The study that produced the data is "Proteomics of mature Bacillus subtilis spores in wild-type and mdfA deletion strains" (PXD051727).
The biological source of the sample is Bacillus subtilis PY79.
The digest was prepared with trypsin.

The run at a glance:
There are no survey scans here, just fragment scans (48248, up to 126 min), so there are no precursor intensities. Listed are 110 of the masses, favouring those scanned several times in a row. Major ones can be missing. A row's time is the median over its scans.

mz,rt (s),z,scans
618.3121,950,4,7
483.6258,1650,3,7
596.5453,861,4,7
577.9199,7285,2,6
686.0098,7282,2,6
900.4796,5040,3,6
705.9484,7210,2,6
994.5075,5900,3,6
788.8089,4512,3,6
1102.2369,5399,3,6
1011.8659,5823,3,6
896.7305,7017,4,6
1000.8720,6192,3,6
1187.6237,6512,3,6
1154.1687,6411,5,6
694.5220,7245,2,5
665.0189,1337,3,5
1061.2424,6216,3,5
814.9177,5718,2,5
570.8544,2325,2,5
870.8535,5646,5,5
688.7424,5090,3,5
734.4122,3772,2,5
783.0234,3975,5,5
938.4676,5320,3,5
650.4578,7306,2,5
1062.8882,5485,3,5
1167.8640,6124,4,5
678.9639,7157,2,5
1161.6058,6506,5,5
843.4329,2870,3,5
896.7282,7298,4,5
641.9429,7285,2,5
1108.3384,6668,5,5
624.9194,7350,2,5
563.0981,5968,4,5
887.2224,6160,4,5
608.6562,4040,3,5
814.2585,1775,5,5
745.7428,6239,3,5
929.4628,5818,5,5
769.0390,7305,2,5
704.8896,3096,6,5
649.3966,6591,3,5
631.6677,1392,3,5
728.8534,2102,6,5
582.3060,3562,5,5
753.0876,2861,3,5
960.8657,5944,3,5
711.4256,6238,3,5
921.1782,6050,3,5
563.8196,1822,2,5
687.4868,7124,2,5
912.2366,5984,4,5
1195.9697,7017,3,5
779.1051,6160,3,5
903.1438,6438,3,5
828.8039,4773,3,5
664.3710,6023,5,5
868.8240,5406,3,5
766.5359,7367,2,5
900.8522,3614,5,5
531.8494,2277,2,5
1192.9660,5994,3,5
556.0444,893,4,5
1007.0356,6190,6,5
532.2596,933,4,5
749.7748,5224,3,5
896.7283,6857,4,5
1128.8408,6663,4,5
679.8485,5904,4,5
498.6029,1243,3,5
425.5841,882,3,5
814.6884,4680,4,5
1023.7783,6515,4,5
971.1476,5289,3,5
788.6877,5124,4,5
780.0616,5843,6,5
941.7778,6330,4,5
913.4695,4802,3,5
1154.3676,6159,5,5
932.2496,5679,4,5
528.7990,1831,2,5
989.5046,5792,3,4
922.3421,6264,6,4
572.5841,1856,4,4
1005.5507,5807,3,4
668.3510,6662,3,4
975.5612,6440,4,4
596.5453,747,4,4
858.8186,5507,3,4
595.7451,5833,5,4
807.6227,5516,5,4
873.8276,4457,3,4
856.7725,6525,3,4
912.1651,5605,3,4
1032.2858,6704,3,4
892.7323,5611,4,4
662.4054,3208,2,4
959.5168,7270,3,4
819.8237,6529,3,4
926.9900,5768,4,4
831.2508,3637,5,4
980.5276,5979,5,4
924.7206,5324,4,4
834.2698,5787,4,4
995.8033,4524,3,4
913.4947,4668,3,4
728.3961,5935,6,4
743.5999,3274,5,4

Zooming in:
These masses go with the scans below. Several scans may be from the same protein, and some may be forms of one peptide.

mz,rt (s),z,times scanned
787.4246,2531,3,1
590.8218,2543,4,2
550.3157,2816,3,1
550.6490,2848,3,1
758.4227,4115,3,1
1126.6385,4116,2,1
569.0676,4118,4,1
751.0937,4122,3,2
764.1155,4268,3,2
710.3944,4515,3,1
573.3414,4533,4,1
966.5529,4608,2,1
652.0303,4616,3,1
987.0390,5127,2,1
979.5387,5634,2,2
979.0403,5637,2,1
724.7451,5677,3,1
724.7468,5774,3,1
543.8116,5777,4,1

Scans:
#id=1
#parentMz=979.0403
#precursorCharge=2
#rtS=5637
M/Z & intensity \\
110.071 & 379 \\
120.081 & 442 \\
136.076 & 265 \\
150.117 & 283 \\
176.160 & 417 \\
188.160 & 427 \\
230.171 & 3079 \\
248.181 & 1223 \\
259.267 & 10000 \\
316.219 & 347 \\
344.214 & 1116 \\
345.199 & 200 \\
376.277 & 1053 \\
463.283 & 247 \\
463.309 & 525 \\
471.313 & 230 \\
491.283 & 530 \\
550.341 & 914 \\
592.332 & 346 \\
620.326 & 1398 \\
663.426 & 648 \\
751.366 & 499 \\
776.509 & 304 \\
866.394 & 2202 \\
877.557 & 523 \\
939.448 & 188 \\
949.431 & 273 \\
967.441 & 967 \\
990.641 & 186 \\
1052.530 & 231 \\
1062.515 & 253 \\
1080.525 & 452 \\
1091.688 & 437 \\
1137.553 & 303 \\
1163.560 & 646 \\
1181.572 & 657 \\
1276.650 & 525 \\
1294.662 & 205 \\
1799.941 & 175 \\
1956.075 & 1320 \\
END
Peptide call: (tmt)-NFEMDTLTLLSSK(tmt)
Confidence in the match: very strong
From: Aspartate-semialdehyde dehydrogenase (asd, Q04797)
Peak annotations:
- 230.171: intact tag
- 866.394: b5+
- 620.326: b3+
- 344.214: b1+
- 376.277: y1+
- 967.441: b6+
- 550.341: y3+
- 1181.572: b8+
- 663.426: y4+
- 1163.560: b8-H2O+
- 491.283: b2+
- 463.309: y2+
- 1276.650: b9-H2O+
- 877.557: y6+
- 751.366: b4+
- 1080.525: b7+
- 120.081: F immonium
- 1091.688: y8+
- 316.219: a1+
- 592.332: a3+
- 776.509: y5+
- 949.431: b6-H2O+
- 1062.515: b7-H2O+
- 463.283: a2+
- 1052.530: a7+
- 1294.662: b9+
- 939.448: a6+
- 990.641: y7+

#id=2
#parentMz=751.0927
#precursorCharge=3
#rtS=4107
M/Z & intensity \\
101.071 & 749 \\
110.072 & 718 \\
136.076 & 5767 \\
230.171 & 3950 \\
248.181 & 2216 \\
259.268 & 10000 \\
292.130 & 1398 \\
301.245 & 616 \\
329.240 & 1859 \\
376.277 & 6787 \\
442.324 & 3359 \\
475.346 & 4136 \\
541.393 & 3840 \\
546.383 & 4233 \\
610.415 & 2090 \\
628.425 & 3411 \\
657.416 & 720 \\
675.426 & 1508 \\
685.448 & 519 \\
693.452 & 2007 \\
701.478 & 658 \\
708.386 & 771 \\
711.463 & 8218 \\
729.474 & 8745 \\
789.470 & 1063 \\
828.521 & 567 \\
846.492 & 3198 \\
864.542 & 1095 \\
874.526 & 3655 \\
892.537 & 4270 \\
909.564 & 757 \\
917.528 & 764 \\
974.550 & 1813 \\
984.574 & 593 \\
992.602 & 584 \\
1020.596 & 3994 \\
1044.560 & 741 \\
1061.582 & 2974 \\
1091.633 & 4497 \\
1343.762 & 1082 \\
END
Peptide call: (tmt)-VIVSTYQAVSGAGNEAVK(tmt)
Confidence in the match: very strong
From: Aspartate-semialdehyde dehydrogenase (asd, Q04797)
Peak annotations:
- 729.474: b5+
- 711.463: b5-H2O+
- 376.277: y1+
- 136.076: Y immonium
- 1091.633: b8+
- 892.537: b6+
- 546.383: y3+
- 475.346: y2+
- 1020.596: b7+
- 230.171: intact tag
- 541.393: b3+
- 874.526: b6-H2O+
- 628.425: b4+
- 442.324: b2+
- 846.492: y6+
- 1061.582: y9+
- 610.415: b4-H2O+
- 329.240: b1+
- 974.550: y8+
- 675.426: y4+
- 292.130: YQ internal
- 864.542: a6+
- 789.470: y5+
- 917.528: y7+
- 101.071: Q immonium
- 1044.560: y9-NH3+
- 657.416: y4-H2O+
- 701.478: a5+
- 301.245: a1+
- 992.602: a7+

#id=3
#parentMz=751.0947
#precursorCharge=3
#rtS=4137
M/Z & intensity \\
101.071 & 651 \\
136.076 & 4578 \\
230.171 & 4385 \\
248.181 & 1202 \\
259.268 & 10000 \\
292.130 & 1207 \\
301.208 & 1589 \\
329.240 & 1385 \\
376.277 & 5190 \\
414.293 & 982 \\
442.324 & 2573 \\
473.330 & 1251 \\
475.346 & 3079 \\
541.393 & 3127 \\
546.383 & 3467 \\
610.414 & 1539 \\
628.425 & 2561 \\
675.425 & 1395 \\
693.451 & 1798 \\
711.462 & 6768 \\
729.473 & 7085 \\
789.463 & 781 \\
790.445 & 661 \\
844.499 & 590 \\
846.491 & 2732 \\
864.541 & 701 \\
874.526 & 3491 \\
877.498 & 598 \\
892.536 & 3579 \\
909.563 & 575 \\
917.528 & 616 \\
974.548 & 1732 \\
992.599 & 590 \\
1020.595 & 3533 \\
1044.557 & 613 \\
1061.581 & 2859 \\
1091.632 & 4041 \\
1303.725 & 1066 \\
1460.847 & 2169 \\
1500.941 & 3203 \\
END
Same precursor as scan 2. The peaks in common include scan 2's y2+, y3+, y4+, y5+, y6+, y7+, y8+ and y9+.
Peptide call: (tmt)-VIVSTYQAVSGAGNEAVK(tmt)
Confidence in the match: very strong
From: Aspartate-semialdehyde dehydrogenase (asd, Q04797)
Peak annotations:
- 729.473: b5+
- 711.462: b5-H2O+
- 376.277: y1+
- 136.076: Y immonium
- 230.171: intact tag
- 1091.632: b8+
- 892.536: b6+
- 1020.595: b7+
- 874.526: b6-H2O+
- 546.383: y3+
- 541.393: b3+
- 475.346: y2+
- 1061.581: y9+
- 846.491: y6+
- 442.324: b2+
- 628.425: b4+
- 974.548: y8+
- 610.414: b4-H2O+
- 675.425: y4+
- 329.240: b1+
- 292.130: YQ internal
- 789.463: y5+
- 864.541: a6+
- 101.071: Q immonium
- 917.528: y7+
- 1044.557: y9-NH3+
- 992.599: a7+

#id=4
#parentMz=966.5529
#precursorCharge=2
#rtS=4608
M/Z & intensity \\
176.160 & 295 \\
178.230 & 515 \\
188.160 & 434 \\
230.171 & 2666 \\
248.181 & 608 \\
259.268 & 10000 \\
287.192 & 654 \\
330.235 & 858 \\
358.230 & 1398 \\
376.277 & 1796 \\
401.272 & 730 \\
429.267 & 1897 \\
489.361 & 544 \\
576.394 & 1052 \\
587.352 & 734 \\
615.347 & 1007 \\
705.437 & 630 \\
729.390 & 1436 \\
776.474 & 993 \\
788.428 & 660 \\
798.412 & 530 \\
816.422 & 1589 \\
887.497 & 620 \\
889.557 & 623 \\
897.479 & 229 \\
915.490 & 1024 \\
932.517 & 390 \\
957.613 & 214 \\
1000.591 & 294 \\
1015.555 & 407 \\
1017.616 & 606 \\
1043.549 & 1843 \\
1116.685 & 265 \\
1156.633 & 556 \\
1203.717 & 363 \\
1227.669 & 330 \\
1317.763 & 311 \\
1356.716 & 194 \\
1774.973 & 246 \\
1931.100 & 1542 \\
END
Peptide call: (tmt)-GAAWNSVQIAESLK(tmt)
Confidence in the match: very strong
From: Aspartate-semialdehyde dehydrogenase (asd, Q04797)
Peak annotations:
- 230.171: intact tag
- 429.267: b3+
- 1043.549: b8+
- 376.277: y1+
- 816.422: b6+
- 729.390: b5+
- 358.230: b2+
- 576.394: y3+
- 915.490: b7+
- 615.347: b4+
- 776.474: y5+
- 330.235: a2+
- 587.352: a4+
- 401.272: a3+
- 788.428: a6+
- 287.192: b1+
- 705.437: y4+
- 889.557: y6+
- 887.497: a7+
- 1017.616: y7+
- 1156.633: b9+
- 489.361: y2+
- 798.412: b6-H2O+
- 1015.555: a8+
- 1203.717: y9+
- 1227.669: b10+
- 1317.763: y10+
- 1000.591: y7-NH3+
- 1116.685: y8+
- 897.479: b7-H2O+
- 1356.716: b11+

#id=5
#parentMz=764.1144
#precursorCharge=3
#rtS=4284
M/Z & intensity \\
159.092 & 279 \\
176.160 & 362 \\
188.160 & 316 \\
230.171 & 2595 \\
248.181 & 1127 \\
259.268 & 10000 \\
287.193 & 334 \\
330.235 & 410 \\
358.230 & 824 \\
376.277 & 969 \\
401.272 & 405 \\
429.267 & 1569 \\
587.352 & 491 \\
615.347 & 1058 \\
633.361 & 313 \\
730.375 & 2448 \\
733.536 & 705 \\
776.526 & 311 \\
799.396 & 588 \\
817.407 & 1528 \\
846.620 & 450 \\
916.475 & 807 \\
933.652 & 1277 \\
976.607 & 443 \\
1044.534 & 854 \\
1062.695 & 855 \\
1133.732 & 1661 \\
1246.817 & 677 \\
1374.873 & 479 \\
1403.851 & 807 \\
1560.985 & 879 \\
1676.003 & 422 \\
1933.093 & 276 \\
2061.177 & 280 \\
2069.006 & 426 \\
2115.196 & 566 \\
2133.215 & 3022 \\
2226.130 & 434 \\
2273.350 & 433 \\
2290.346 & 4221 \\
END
Relative to scan 4, the neutral mass is about 358.23 Da heavier. Recurring here: that scan's b1+, b2+, b3+, b4+ and y1+. Shifted by that mass: that scan's y10+ to 1676.003 (y11+ here).
Peptide call: (tmt)-GAAWN(deam)SVQIAESLK(tmt)K(tmt)
Confidence in the match: very strong
From: Aspartate-semialdehyde dehydrogenase (asd, Q04797)
Peak annotations:
- 2290.346: p+
- 230.171: intact tag
- 730.375: b5+
- 1133.732: y6+
- 429.267: b3+
- 817.407: b6+
- 933.652: y4+
- 615.347: b4+
- 376.277: y1+
- 1560.985: y10+
- 1062.695: y5+
- 1044.534: b8+
- 358.230: b2+
- 916.475: b7+
- 733.536: y2+
- 1246.817: y7+
- 799.396: b6-H2O+
- 587.352: a4+
- 1374.873: y8+
- 846.620: y3+
- 1676.003: y11+
- 330.235: a2+
- 401.272: a3+
- 287.193: b1+
- 159.092: W immonium

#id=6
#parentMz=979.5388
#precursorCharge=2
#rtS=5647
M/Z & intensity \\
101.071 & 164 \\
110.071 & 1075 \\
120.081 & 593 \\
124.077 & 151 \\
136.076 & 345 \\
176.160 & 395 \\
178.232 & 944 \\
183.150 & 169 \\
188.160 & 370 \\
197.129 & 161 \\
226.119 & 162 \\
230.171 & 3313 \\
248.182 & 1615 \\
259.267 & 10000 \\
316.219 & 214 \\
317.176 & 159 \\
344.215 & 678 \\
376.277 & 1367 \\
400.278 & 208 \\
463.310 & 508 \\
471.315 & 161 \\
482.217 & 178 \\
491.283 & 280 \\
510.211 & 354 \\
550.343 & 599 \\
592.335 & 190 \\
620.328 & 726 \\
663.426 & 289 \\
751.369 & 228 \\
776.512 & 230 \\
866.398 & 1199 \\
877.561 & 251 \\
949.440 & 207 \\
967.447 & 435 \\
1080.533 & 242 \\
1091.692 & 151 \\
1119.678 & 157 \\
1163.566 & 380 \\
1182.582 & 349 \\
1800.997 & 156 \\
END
Peptide call: (tmt)-NFEMDTLTLLSSK(tmt) with an M+1 precursor
Confidence in the match: very strong
From: Aspartate-semialdehyde dehydrogenase (asd, Q04797)
Peak annotations:
- 230.171: intact tag
- 376.277: y1+
- 866.398: b5+
- 620.328: b3+
- 344.215: b1+
- 550.343: y3+
- 120.081: F immonium
- 463.310: y2+
- 967.447: b6+
- 1163.566: b8-H2O+
- 663.426: y4+
- 491.283: b2+
- 877.561: y6+
- 1080.533: b7+
- 776.512: y5+
- 751.369: b4+
- 316.219: a1+
- 949.440: b6-H2O+
- 592.335: a3+
- 1091.692: y8+

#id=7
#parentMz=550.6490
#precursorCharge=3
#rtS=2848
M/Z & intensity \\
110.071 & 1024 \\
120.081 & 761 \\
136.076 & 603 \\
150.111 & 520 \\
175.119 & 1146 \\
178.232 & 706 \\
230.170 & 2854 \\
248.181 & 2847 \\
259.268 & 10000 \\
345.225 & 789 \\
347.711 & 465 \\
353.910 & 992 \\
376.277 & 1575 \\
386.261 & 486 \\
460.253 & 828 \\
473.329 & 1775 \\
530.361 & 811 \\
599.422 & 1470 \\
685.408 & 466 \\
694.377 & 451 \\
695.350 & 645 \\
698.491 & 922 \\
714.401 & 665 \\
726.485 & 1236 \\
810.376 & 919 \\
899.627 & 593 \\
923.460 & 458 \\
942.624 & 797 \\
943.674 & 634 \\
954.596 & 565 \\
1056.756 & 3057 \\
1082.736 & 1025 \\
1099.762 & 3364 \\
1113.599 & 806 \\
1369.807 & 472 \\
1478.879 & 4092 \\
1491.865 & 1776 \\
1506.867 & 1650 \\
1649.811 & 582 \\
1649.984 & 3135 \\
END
Peptide call: (tmt)-RGAIVIDNTSAFR with an M+1 precursor
Confidence in the match: moderate
From: Aspartate-semialdehyde dehydrogenase (asd, Q04797), if the peptide is right
Peak annotations:
- 230.170: intact tag
- 726.485: b5+
- 175.119: y1+
- 698.491: a5+
- 810.376: y7+
- 120.081: F immonium
- 695.350: y6+
- 954.596: b7+
- 923.460: y8+

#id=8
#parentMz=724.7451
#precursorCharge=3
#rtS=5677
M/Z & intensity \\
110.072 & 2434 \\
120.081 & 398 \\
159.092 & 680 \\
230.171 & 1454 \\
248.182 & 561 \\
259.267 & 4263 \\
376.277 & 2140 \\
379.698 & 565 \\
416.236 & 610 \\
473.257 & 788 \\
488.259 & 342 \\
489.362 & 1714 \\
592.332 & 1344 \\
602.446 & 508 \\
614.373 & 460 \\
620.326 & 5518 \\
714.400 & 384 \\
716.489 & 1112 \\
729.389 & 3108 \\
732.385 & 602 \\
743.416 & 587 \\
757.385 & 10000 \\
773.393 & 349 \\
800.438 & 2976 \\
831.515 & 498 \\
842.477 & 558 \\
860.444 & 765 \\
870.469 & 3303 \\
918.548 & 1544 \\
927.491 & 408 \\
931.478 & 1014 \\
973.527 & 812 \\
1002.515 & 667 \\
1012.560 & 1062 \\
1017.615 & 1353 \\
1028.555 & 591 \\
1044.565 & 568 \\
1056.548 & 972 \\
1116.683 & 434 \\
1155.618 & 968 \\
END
Peptide call: (tmt)-AN(deam)GFHLWVVSDNLLK(tmt)
Confidence in the match: very strong
From: Aspartate-semialdehyde dehydrogenase (asd, Q04797)
Peak annotations:
- 757.385: b5+
- 620.326: b4+
- 870.469: b6+
- 729.389: a5+
- 110.072: H immonium
- 376.277: y1+
- 489.362: y2+
- 918.548: y6+
- 230.171: intact tag
- 1017.615: y7+
- 592.332: a4+
- 716.489: y4+
- 1056.548: b7+
- 1155.618: b8+
- 473.257: b3+
- 159.092: W immonium
- 416.236: b2+
- 1028.555: a7+
- 842.477: a6+
- 602.446: y3+
- 831.515: y5+
- 1116.683: y8+
- 120.081: F immonium

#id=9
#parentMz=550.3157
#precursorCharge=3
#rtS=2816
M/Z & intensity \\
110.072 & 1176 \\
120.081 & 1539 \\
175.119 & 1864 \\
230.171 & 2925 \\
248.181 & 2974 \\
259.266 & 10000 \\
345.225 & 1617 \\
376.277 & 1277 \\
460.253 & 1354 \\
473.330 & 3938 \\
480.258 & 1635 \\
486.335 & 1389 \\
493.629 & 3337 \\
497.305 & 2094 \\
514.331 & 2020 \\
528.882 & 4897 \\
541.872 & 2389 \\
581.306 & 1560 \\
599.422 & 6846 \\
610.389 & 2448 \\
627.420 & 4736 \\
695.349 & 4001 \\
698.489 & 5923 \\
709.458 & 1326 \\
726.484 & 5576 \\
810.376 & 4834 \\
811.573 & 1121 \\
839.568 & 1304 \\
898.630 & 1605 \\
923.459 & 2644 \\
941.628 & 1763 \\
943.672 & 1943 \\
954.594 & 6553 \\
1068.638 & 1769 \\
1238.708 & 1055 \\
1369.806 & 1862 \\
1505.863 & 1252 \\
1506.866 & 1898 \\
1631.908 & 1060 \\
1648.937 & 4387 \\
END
Peptide call: (tmt)-RGAIVIDNTSAFR
Confidence in the match: very strong
From: Aspartate-semialdehyde dehydrogenase (asd, Q04797)
Peak annotations:
- 599.422: a4+
- 954.594: b7+
- 698.489: a5+
- 726.484: b5+
- 810.376: y7+
- 627.420: b4+
- 1648.937: p+
- 695.349: y6+
- 230.171: intact tag
- 923.459: y8+
- 610.389: b4-NH3+
- 497.305: b3-NH3+
- 514.331: b3+
- 175.119: y1+
- 1068.638: b8+
- 480.258: y4+
- 581.306: y5+
- 120.081: F immonium
- 486.335: a3+
- 709.458: b5-NH3+
- 839.568: b6+
- 811.573: a6+
- 1238.708: b10-H2O+

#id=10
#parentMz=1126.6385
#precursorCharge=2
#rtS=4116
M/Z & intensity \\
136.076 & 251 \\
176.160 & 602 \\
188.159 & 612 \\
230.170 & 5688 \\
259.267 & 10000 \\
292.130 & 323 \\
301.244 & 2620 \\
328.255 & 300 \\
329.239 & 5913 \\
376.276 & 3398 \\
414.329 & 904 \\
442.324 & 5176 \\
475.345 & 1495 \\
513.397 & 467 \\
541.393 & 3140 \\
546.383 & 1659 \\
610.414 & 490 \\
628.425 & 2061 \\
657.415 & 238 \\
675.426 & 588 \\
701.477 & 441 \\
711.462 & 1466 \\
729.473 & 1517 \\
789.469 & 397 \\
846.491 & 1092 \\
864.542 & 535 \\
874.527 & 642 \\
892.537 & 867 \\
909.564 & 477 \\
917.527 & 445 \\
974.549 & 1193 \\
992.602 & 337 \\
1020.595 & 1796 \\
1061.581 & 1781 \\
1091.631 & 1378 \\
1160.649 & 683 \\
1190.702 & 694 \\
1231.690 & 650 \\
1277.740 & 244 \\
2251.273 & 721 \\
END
Peptide call: (tmt)-VIVSTYQAVSGAGNEAVK(tmt) with an M+1 precursor
Confidence in the match: very strong
From: Aspartate-semialdehyde dehydrogenase (asd, Q04797)
Peak annotations:
- 329.239: b1+
- 230.170: intact tag
- 442.324: b2+
- 376.276: y1+
- 541.393: b3+
- 301.244: a1+
- 628.425: b4+
- 1020.595: b7+
- 1061.581: y9+
- 546.383: y3+
- 729.473: b5+
- 475.345: y2+
- 711.462: b5-H2O+
- 1091.631: b8+
- 974.549: y8+
- 846.491: y6+
- 414.329: a2+
- 892.537: b6+
- 2251.273: p+
- 1190.702: b9+
- 1160.649: y10+
- 1231.690: y11+
- 874.527: b6-H2O+
- 675.426: y4+
- 864.542: a6+
- 610.414: b4-H2O+
- 513.397: a3+
- 917.527: y7+
- 701.477: a5+
- 789.469: y5+
- 992.602: a7+
- 292.130: YQ internal
- 136.076: Y immonium
- 1277.740: b10+
- 657.415: y4-H2O+

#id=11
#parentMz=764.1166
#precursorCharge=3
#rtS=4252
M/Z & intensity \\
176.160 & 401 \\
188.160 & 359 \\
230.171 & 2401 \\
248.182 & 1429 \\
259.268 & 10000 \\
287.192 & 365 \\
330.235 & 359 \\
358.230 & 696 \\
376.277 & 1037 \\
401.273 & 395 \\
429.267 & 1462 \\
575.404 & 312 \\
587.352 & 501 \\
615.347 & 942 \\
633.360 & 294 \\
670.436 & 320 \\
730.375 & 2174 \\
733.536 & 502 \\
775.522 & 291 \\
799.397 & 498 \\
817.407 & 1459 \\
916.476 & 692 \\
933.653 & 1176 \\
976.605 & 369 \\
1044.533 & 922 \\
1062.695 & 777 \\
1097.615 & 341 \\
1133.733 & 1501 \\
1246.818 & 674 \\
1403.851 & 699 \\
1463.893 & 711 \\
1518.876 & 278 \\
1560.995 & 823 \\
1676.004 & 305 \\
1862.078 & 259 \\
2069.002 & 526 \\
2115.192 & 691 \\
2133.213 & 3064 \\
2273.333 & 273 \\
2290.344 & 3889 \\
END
The same precursor as scan 5. Shared peaks include that scan's b8+, y1+, y2+, y4+, y5+, y6+, y7+ and y11+.
Peptide call: (tmt)-GAAWN(deam)SVQIAESLK(tmt)K(tmt)
Confidence in the match: very strong
From: Aspartate-semialdehyde dehydrogenase (asd, Q04797)
Peak annotations:
- 2290.344: p+
- 230.171: intact tag
- 730.375: b5+
- 1133.733: y6+
- 429.267: b3+
- 817.407: b6+
- 933.653: y4+
- 376.277: y1+
- 615.347: b4+
- 1044.533: b8+
- 1062.695: y5+
- 358.230: b2+
- 916.476: b7+
- 1246.818: y7+
- 733.536: y2+
- 587.352: a4+
- 799.397: b6-H2O+
- 401.273: a3+
- 287.192: b1+
- 330.235: a2+
- 1676.004: y11+
- 1862.078: y12+

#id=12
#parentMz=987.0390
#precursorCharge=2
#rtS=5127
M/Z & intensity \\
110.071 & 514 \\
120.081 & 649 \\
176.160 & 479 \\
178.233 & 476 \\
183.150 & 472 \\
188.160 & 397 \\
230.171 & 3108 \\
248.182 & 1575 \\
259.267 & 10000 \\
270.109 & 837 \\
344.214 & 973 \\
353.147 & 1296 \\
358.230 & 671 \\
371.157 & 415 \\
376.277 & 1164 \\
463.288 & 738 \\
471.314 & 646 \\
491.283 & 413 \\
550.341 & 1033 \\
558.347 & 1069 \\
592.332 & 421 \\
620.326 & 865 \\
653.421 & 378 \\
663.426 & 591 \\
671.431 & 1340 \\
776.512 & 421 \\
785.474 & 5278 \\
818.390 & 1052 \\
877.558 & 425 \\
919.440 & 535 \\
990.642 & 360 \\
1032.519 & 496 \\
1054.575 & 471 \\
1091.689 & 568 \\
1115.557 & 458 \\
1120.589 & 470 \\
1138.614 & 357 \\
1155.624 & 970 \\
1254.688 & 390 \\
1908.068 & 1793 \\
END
Relative to scan 1, the neutral mass is about 16.00 Da heavier. Recurring here: that scan's b3+, y1+, y3+, y4+, y5+, y6+, y7+ and y8+.
Peptide call: (tmt)-NFEM(ox)DTLTLLSSK(tmt)
Confidence in the match: very strong
From: Aspartate-semialdehyde dehydrogenase (asd, Q04797)
Peak annotations:
- 230.171: intact tag
- 376.277: y1+
- 818.390: b5-CH4SO+
- 550.341: y3+
- 344.214: b1+
- 620.326: b3+
- 463.288: a2+
- 120.081: F immonium
- 663.426: y4+
- 1091.689: y8+
- 919.440: b6-CH4SO+
- 1032.519: b7-CH4SO+
- 877.558: y6+
- 592.332: a3+
- 776.512: y5+
- 491.283: b2+
- 990.642: y7+

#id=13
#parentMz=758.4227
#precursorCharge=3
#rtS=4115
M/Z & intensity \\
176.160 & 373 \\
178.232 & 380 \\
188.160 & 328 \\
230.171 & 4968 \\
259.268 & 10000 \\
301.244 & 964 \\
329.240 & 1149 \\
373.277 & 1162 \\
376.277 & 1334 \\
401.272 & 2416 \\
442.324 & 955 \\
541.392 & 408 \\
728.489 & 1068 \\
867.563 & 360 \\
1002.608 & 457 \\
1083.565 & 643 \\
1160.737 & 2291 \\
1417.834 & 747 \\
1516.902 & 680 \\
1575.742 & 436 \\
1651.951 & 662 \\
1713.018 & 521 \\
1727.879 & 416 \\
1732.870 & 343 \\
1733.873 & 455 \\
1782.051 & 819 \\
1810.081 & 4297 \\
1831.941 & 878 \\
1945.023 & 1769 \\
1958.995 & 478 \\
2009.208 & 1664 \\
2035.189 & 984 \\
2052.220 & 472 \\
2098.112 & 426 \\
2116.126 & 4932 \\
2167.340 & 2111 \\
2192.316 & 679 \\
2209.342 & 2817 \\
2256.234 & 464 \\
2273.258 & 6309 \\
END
Peptide call: (tmt)-VIVSTYQAVSGAGNEAVK(tmt) with a sodium ion in place of a proton (+21.982 Da) (unlocalised)
Confidence in the match: weak
From: Aspartate-semialdehyde dehydrogenase (asd, Q04797), if the peptide is right
Peak annotations:
- 2273.258: p+
- 230.171: intact tag
- 1945.023: y17+
- 376.277: y1+
- 329.240: b1+
- 301.244: a1+
- 442.324: b2+
- 1831.941: y16+
- 1083.565: y9+
- 1733.873: y15+ iso1
- 1727.879: b15+
- 541.392: b3+
- 1732.870: y15+

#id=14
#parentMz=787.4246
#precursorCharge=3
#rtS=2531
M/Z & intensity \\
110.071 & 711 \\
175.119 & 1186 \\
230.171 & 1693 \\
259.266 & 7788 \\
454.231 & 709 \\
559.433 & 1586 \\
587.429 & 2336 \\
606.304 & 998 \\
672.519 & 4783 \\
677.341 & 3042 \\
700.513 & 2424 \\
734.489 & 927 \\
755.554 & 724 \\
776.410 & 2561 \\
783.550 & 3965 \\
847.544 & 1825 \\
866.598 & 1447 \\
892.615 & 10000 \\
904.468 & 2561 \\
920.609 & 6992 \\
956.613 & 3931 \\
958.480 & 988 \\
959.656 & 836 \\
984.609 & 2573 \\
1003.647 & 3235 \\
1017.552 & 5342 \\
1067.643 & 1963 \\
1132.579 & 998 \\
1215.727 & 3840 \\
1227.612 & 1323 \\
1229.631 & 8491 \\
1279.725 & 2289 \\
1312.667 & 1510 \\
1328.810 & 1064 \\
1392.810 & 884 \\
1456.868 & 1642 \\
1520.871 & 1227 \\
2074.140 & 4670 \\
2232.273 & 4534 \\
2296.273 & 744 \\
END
Peptide call: (tmt)-K(tmt)IM(ox)HM(ox)PDLQVAATC(cam)VR
Confidence in the match: very strong
From: Aspartate-semialdehyde dehydrogenase (asd, Q04797)
Peak annotations:
- 1229.631: y11+
- 920.609: b4-CH4SO+
- 1017.552: y9+
- 672.519: a2+
- 783.550: b3-CH4SO+
- 956.613: a4+
- 677.341: y6+
- 984.609: b4+
- 776.410: y7+
- 904.468: y8+
- 700.513: b2+
- 587.429: b1+
- 1279.725: b7-CH4SO+
- 1067.643: b5-CH4SO+
- 847.544: b3+
- 230.171: intact tag
- 559.433: a1+
- 1312.667: y12-CH4SO+
- 1520.871: b9-CH4SO+
- 175.119: y1+
- 606.304: y5+
- 1132.579: y10+
- 1392.810: b8-CH4SO+
- 110.071: H immonium
- 454.231: PDLQ internal

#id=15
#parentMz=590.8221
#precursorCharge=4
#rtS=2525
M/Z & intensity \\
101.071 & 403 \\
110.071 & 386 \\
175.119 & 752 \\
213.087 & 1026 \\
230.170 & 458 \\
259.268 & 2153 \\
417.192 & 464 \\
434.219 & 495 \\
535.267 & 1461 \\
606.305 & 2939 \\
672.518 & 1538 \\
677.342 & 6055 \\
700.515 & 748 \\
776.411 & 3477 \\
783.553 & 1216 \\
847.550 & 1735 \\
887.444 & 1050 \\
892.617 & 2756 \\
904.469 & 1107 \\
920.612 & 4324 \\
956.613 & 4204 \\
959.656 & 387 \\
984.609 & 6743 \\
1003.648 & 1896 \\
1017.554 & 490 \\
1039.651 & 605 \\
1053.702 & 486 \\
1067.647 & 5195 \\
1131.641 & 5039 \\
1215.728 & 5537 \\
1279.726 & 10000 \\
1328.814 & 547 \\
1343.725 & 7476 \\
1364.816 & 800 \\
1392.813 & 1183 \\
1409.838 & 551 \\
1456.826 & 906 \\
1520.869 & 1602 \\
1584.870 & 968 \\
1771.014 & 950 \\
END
The same neutral mass as scan 14, in a different charge state and at about the same time. Recurring here: that scan's b3+, b4+, y1+, y5+, y6+, y7+, y8+ and y9+.
Peptide call: (tmt)-K(tmt)IM(ox)HM(ox)PDLQVAATC(cam)VR
Confidence in the match: very strong
From: Aspartate-semialdehyde dehydrogenase (asd, Q04797)
Peak annotations:
- 1279.726: b7-CH4SO+
- 1343.725: b7+
- 984.609: b4+
- 677.342: y6+
- 1067.647: b5-CH4SO+
- 1131.641: b5+
- 920.612: b4-CH4SO+
- 956.613: a4+
- 776.411: y7+
- 606.305: y5+
- 847.550: b3+
- 1520.869: b9-CH4SO+
- 672.518: a2+
- 535.267: y4+
- 783.553: b3-CH4SO+
- 1392.813: b8-CH4SO+
- 904.469: y8+
- 887.444: y8-NH3+
- 213.087: PD internal
- 1584.870: b9+
- 175.119: y1+
- 700.515: b2+
- 434.219: y3+
- 1017.554: y9+
- 417.192: y3-NH3+
- 230.170: intact tag
- 101.071: Q immonium
- 110.071: H immonium

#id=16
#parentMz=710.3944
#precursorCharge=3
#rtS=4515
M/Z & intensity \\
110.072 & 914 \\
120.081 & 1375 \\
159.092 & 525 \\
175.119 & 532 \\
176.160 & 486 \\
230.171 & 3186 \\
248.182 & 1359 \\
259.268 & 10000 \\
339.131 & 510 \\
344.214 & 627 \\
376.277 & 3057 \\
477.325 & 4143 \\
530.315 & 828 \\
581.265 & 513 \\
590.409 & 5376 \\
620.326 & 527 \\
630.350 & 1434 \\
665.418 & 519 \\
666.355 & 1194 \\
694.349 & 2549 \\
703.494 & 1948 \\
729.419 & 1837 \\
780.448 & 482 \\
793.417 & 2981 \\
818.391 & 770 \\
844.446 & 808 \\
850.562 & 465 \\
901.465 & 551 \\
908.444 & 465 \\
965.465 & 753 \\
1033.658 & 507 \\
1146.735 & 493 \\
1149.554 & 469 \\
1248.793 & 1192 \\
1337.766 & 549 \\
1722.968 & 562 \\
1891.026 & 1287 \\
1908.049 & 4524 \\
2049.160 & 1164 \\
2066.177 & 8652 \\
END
Compared with scan 12, this peptide measures about 156.10 Da heavier. Shared peaks include scan 12's b1+ and b3+. Moved by the same mass: that scan's y6+ to 1033.658 (y7+ here), y7+ to 1146.735 (y8+ here).
Peptide call: (tmt)-NFEM(ox)DTLTLLSSK(tmt)R
Confidence in the match: strong
From: Aspartate-semialdehyde dehydrogenase (asd, Q04797)
Peak annotations:
- 230.171: intact tag
- 120.081: F immonium
- 818.391: b5-CH4SO+
- 344.214: b1+
- 175.119: y1+
- 620.326: b3+
- 1033.658: y7+
- 1146.735: y8+

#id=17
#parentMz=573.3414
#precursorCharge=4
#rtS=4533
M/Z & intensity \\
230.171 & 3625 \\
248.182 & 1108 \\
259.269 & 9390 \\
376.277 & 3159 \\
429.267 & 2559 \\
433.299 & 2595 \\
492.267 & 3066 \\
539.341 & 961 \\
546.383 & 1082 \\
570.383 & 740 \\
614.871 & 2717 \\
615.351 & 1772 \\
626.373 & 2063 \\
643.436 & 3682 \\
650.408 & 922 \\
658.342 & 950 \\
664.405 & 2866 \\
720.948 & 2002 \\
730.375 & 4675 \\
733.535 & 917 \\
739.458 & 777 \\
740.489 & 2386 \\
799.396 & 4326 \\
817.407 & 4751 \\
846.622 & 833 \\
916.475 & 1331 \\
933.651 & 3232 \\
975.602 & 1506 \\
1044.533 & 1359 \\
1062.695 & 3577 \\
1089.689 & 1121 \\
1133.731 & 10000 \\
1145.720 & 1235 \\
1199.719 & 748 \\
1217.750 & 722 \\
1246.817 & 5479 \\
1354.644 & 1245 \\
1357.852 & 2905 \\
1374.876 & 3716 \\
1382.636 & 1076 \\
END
The same neutral mass as scan 11, at another charge, but 5 min later. Shared peaks include that scan's b7+, b8+, y1+, y2+, y4+, y5+, y6+ and y7+.
Peptide call: (tmt)-GAAWN(deam)SVQIAESLK(tmt)K(tmt)
Confidence in the match: very strong
From: Aspartate-semialdehyde dehydrogenase (asd, Q04797)
Peak annotations:
- 1133.731: y6+
- 1246.817: y7+
- 817.407: b6+
- 730.375: b5+
- 799.396: b6-H2O+
- 1374.876: y8+
- 230.171: intact tag
- 1062.695: y5+
- 933.651: y4+
- 376.277: y1+
- 1357.852: y8-NH3+
- 429.267: b3+
- 615.351: b4+
- 1044.533: b8+
- 916.475: b7+
- 733.535: y2+
- 846.622: y3+

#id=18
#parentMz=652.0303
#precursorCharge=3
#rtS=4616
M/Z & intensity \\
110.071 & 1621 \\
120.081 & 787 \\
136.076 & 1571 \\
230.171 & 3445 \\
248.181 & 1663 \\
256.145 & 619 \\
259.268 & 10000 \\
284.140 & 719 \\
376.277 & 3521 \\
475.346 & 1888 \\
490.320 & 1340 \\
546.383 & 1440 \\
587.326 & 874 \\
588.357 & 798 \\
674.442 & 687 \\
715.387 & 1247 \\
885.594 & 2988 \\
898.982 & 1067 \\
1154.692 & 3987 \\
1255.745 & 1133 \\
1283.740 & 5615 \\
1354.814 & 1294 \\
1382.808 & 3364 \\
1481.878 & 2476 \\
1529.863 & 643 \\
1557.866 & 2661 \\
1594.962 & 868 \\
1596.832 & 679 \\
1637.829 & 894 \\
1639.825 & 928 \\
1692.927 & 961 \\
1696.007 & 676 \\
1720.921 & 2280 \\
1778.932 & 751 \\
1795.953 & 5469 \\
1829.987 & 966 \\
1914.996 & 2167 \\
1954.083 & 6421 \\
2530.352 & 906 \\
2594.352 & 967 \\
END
Peptide call: (tmt)-GAAWNSVQIAESLK(tmt) + a sodium ion in place of a proton (+21.982 Da) (site open)
Confidence in the match: very weak
Alternatives: (tmt)-APAVNYYDLEVNK(tmt), very weak
From: Aspartate-semialdehyde dehydrogenase (asd, Q04797), if the peptide is right
Peak annotations, taking the likeliest candidate:
- 1954.083: p+
- 376.277: y1+
- 230.171: intact tag
- 1596.832: y12+

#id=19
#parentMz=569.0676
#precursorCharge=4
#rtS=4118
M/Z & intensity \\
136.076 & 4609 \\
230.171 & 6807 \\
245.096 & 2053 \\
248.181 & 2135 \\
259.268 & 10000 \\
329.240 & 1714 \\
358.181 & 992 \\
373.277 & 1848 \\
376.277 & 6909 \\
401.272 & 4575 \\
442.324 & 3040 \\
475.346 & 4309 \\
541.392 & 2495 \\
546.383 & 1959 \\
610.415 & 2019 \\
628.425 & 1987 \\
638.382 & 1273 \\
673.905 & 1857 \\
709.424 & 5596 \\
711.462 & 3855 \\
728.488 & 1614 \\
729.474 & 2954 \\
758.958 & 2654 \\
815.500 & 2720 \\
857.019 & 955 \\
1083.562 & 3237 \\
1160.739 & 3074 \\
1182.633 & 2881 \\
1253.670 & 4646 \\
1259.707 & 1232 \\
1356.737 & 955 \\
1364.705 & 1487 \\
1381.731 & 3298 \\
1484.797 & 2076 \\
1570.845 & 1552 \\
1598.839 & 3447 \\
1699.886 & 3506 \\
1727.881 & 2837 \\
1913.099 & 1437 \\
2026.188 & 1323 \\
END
Peptide call: unknown

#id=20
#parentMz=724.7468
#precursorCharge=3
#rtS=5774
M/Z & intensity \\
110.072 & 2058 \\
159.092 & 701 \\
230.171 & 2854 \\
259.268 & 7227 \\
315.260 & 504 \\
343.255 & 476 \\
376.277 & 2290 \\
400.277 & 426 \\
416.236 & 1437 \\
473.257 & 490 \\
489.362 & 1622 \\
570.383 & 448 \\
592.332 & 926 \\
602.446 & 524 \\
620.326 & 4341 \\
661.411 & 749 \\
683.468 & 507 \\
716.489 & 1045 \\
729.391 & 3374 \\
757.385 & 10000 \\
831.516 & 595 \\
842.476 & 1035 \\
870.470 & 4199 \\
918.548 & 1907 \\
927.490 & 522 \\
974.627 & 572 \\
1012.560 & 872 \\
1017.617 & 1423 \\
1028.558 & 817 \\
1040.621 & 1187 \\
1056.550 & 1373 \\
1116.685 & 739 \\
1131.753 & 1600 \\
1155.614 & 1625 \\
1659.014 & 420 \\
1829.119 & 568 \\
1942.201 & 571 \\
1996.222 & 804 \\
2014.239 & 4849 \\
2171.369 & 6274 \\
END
Same precursor as scan 8, but 2 min later. The peaks in common include scan 8's y1+, y2+, y3+, y4+, y5+, y6+, y7+ and y8+.
Peptide call: (tmt)-AN(deam)GFHLWVVSDNLLK(tmt)
Confidence in the match: very strong
From: Aspartate-semialdehyde dehydrogenase (asd, Q04797)
Peak annotations:
- 757.385: b5+
- 620.326: b4+
- 870.470: b6+
- 729.391: a5+
- 230.171: intact tag
- 376.277: y1+
- 110.072: H immonium
- 918.548: y6+
- 1155.614: b8+
- 489.362: y2+
- 416.236: b2+
- 1017.617: y7+
- 1056.550: b7+
- 716.489: y4+
- 842.476: a6+
- 592.332: a4+
- 1028.558: a7+
- 1116.685: y8+
- 159.092: W immonium
- 831.516: y5+
- 602.446: y3+
- 473.257: b3+

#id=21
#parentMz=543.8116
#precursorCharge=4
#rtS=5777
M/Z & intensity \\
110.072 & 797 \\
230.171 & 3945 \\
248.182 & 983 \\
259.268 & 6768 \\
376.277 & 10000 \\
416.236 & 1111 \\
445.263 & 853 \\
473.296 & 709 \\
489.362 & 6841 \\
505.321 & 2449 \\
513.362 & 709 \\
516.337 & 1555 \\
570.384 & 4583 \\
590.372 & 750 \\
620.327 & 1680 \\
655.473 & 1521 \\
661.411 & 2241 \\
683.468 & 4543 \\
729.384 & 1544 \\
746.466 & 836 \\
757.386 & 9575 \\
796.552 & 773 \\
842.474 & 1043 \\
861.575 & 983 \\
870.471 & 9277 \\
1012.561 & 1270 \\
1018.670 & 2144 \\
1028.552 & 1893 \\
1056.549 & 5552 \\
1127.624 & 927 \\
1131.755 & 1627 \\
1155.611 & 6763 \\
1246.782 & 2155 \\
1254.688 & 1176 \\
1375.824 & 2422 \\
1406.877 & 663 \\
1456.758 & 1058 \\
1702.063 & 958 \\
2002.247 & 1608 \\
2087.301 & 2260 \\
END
Same neutral mass as scan 20, in a different charge state and at about the same time. The peaks in common include scan 20's b2+, b4+, b5+, b6+, b7+, b8+, y1+ and y2+.
Peptide call: (tmt)-AN(deam)GFHLWVVSDNLLK(tmt)
Confidence in the match: very strong
From: Aspartate-semialdehyde dehydrogenase (asd, Q04797)
Peak annotations:
- 376.277: y1+
- 757.386: b5+
- 870.471: b6+
- 489.362: y2+
- 1155.611: b8+
- 1056.549: b7+
- 230.171: intact tag
- 1028.552: a7+
- 620.327: b4+
- 1254.688: b9+
- 416.236: b2+
- 1456.758: b11+
- 842.474: a6+
- 1127.624: a8+
- 445.263: a3+
- 110.072: H immonium

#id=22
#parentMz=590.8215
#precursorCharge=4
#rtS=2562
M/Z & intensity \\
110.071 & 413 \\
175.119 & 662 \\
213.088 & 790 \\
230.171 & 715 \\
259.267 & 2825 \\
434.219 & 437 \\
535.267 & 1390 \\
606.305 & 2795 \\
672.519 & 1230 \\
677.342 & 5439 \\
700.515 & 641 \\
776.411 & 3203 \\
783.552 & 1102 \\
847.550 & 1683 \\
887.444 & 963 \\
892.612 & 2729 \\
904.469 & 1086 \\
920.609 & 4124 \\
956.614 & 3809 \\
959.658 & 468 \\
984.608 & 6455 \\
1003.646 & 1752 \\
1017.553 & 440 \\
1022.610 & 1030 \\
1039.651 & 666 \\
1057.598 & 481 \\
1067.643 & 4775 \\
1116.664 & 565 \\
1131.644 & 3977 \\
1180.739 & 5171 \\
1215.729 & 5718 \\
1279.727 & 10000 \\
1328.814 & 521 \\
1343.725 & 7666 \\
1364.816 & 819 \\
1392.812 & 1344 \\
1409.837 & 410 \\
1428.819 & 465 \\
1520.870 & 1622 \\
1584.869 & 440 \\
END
Same precursor as scan 15. The peaks in common include that scan's y1+, y3+, y4+, y5+, y6+, y7+, y8+ and y9+.
Peptide call: (tmt)-K(tmt)IM(ox)HM(ox)PDLQVAATC(cam)VR
Confidence in the match: very strong
From: Aspartate-semialdehyde dehydrogenase (asd, Q04797)
Peak annotations:
- 1279.727: b7-CH4SO+
- 1343.725: b7+
- 984.608: b4+
- 677.342: y6+
- 1067.643: b5-CH4SO+
- 920.609: b4-CH4SO+
- 1131.644: b5+
- 956.614: a4+
- 776.411: y7+
- 606.305: y5+
- 847.550: b3+
- 1520.870: b9-CH4SO+
- 535.267: y4+
- 1392.812: b8-CH4SO+
- 672.519: a2+
- 783.552: b3-CH4SO+
- 904.469: y8+
- 887.444: y8-NH3+
- 213.088: PD internal
- 230.171: intact tag
- 175.119: y1+
- 700.515: b2+
- 1017.553: y9+
- 1584.869: b9+
- 434.219: y3+
- 110.071: H immonium

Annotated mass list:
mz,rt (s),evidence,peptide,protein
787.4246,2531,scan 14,(tmt)-K(tmt)IM(ox)HM(ox)PDLQVAATC(cam)VR,asd
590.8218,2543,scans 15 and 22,(tmt)-K(tmt)IM(ox)HM(ox)PDLQVAATC(cam)VR,asd
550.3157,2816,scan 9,(tmt)-RGAIVIDNTSAFR,asd
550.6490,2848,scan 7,(tmt)-RGAIVIDNTSAFR with an M+1 precursor (uncertain),"asd, if the peptide is right"
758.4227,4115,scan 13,"(tmt)-VIVSTYQAVSGAGNEAVK(tmt), carrying a sodium ion in place of a proton (+21.982 Da) at an undetermined site (only a guess)","asd, if the peptide is right"
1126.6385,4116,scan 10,(tmt)-VIVSTYQAVSGAGNEAVK(tmt) with an M+1 precursor,asd
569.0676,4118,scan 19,unknown,-
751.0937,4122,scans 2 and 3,(tmt)-VIVSTYQAVSGAGNEAVK(tmt),asd
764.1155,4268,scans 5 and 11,(tmt)-GAAWN(deam)SVQIAESLK(tmt)K(tmt),asd
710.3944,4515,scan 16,(tmt)-NFEM(ox)DTLTLLSSK(tmt)R,asd
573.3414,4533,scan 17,(tmt)-GAAWN(deam)SVQIAESLK(tmt)K(tmt),asd
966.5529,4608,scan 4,(tmt)-GAAWNSVQIAESLK(tmt),asd
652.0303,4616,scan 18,"(tmt)-GAAWNSVQIAESLK(tmt) and a sodium ion in place of a proton (+21.982 Da), position not fixed by the fragments (only a guess)","asd, if the peptide is right"
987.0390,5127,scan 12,(tmt)-NFEM(ox)DTLTLLSSK(tmt),asd
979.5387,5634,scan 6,(tmt)-NFEMDTLTLLSSK(tmt) with an M+1 precursor,asd
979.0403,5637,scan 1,(tmt)-NFEMDTLTLLSSK(tmt),asd
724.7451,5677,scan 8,(tmt)-AN(deam)GFHLWVVSDNLLK(tmt),asd
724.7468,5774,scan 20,(tmt)-AN(deam)GFHLWVVSDNLLK(tmt),asd
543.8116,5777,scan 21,(tmt)-AN(deam)GFHLWVVSDNLLK(tmt),asd

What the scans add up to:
- Scans 1, 2, 3, 4, 5, 6, 8, 9, 10, 11, 12, 14, 15, 16, 17, 20, 21 and 22: 8 peptides of Aspartate-semialdehyde dehydrogenase (asd, Q04797). These scans cover residues 28-41, 89-101, 151-168, 228-243 and 313-342 of its 346 residues. Scans 7, 13 and 18 may belong here too.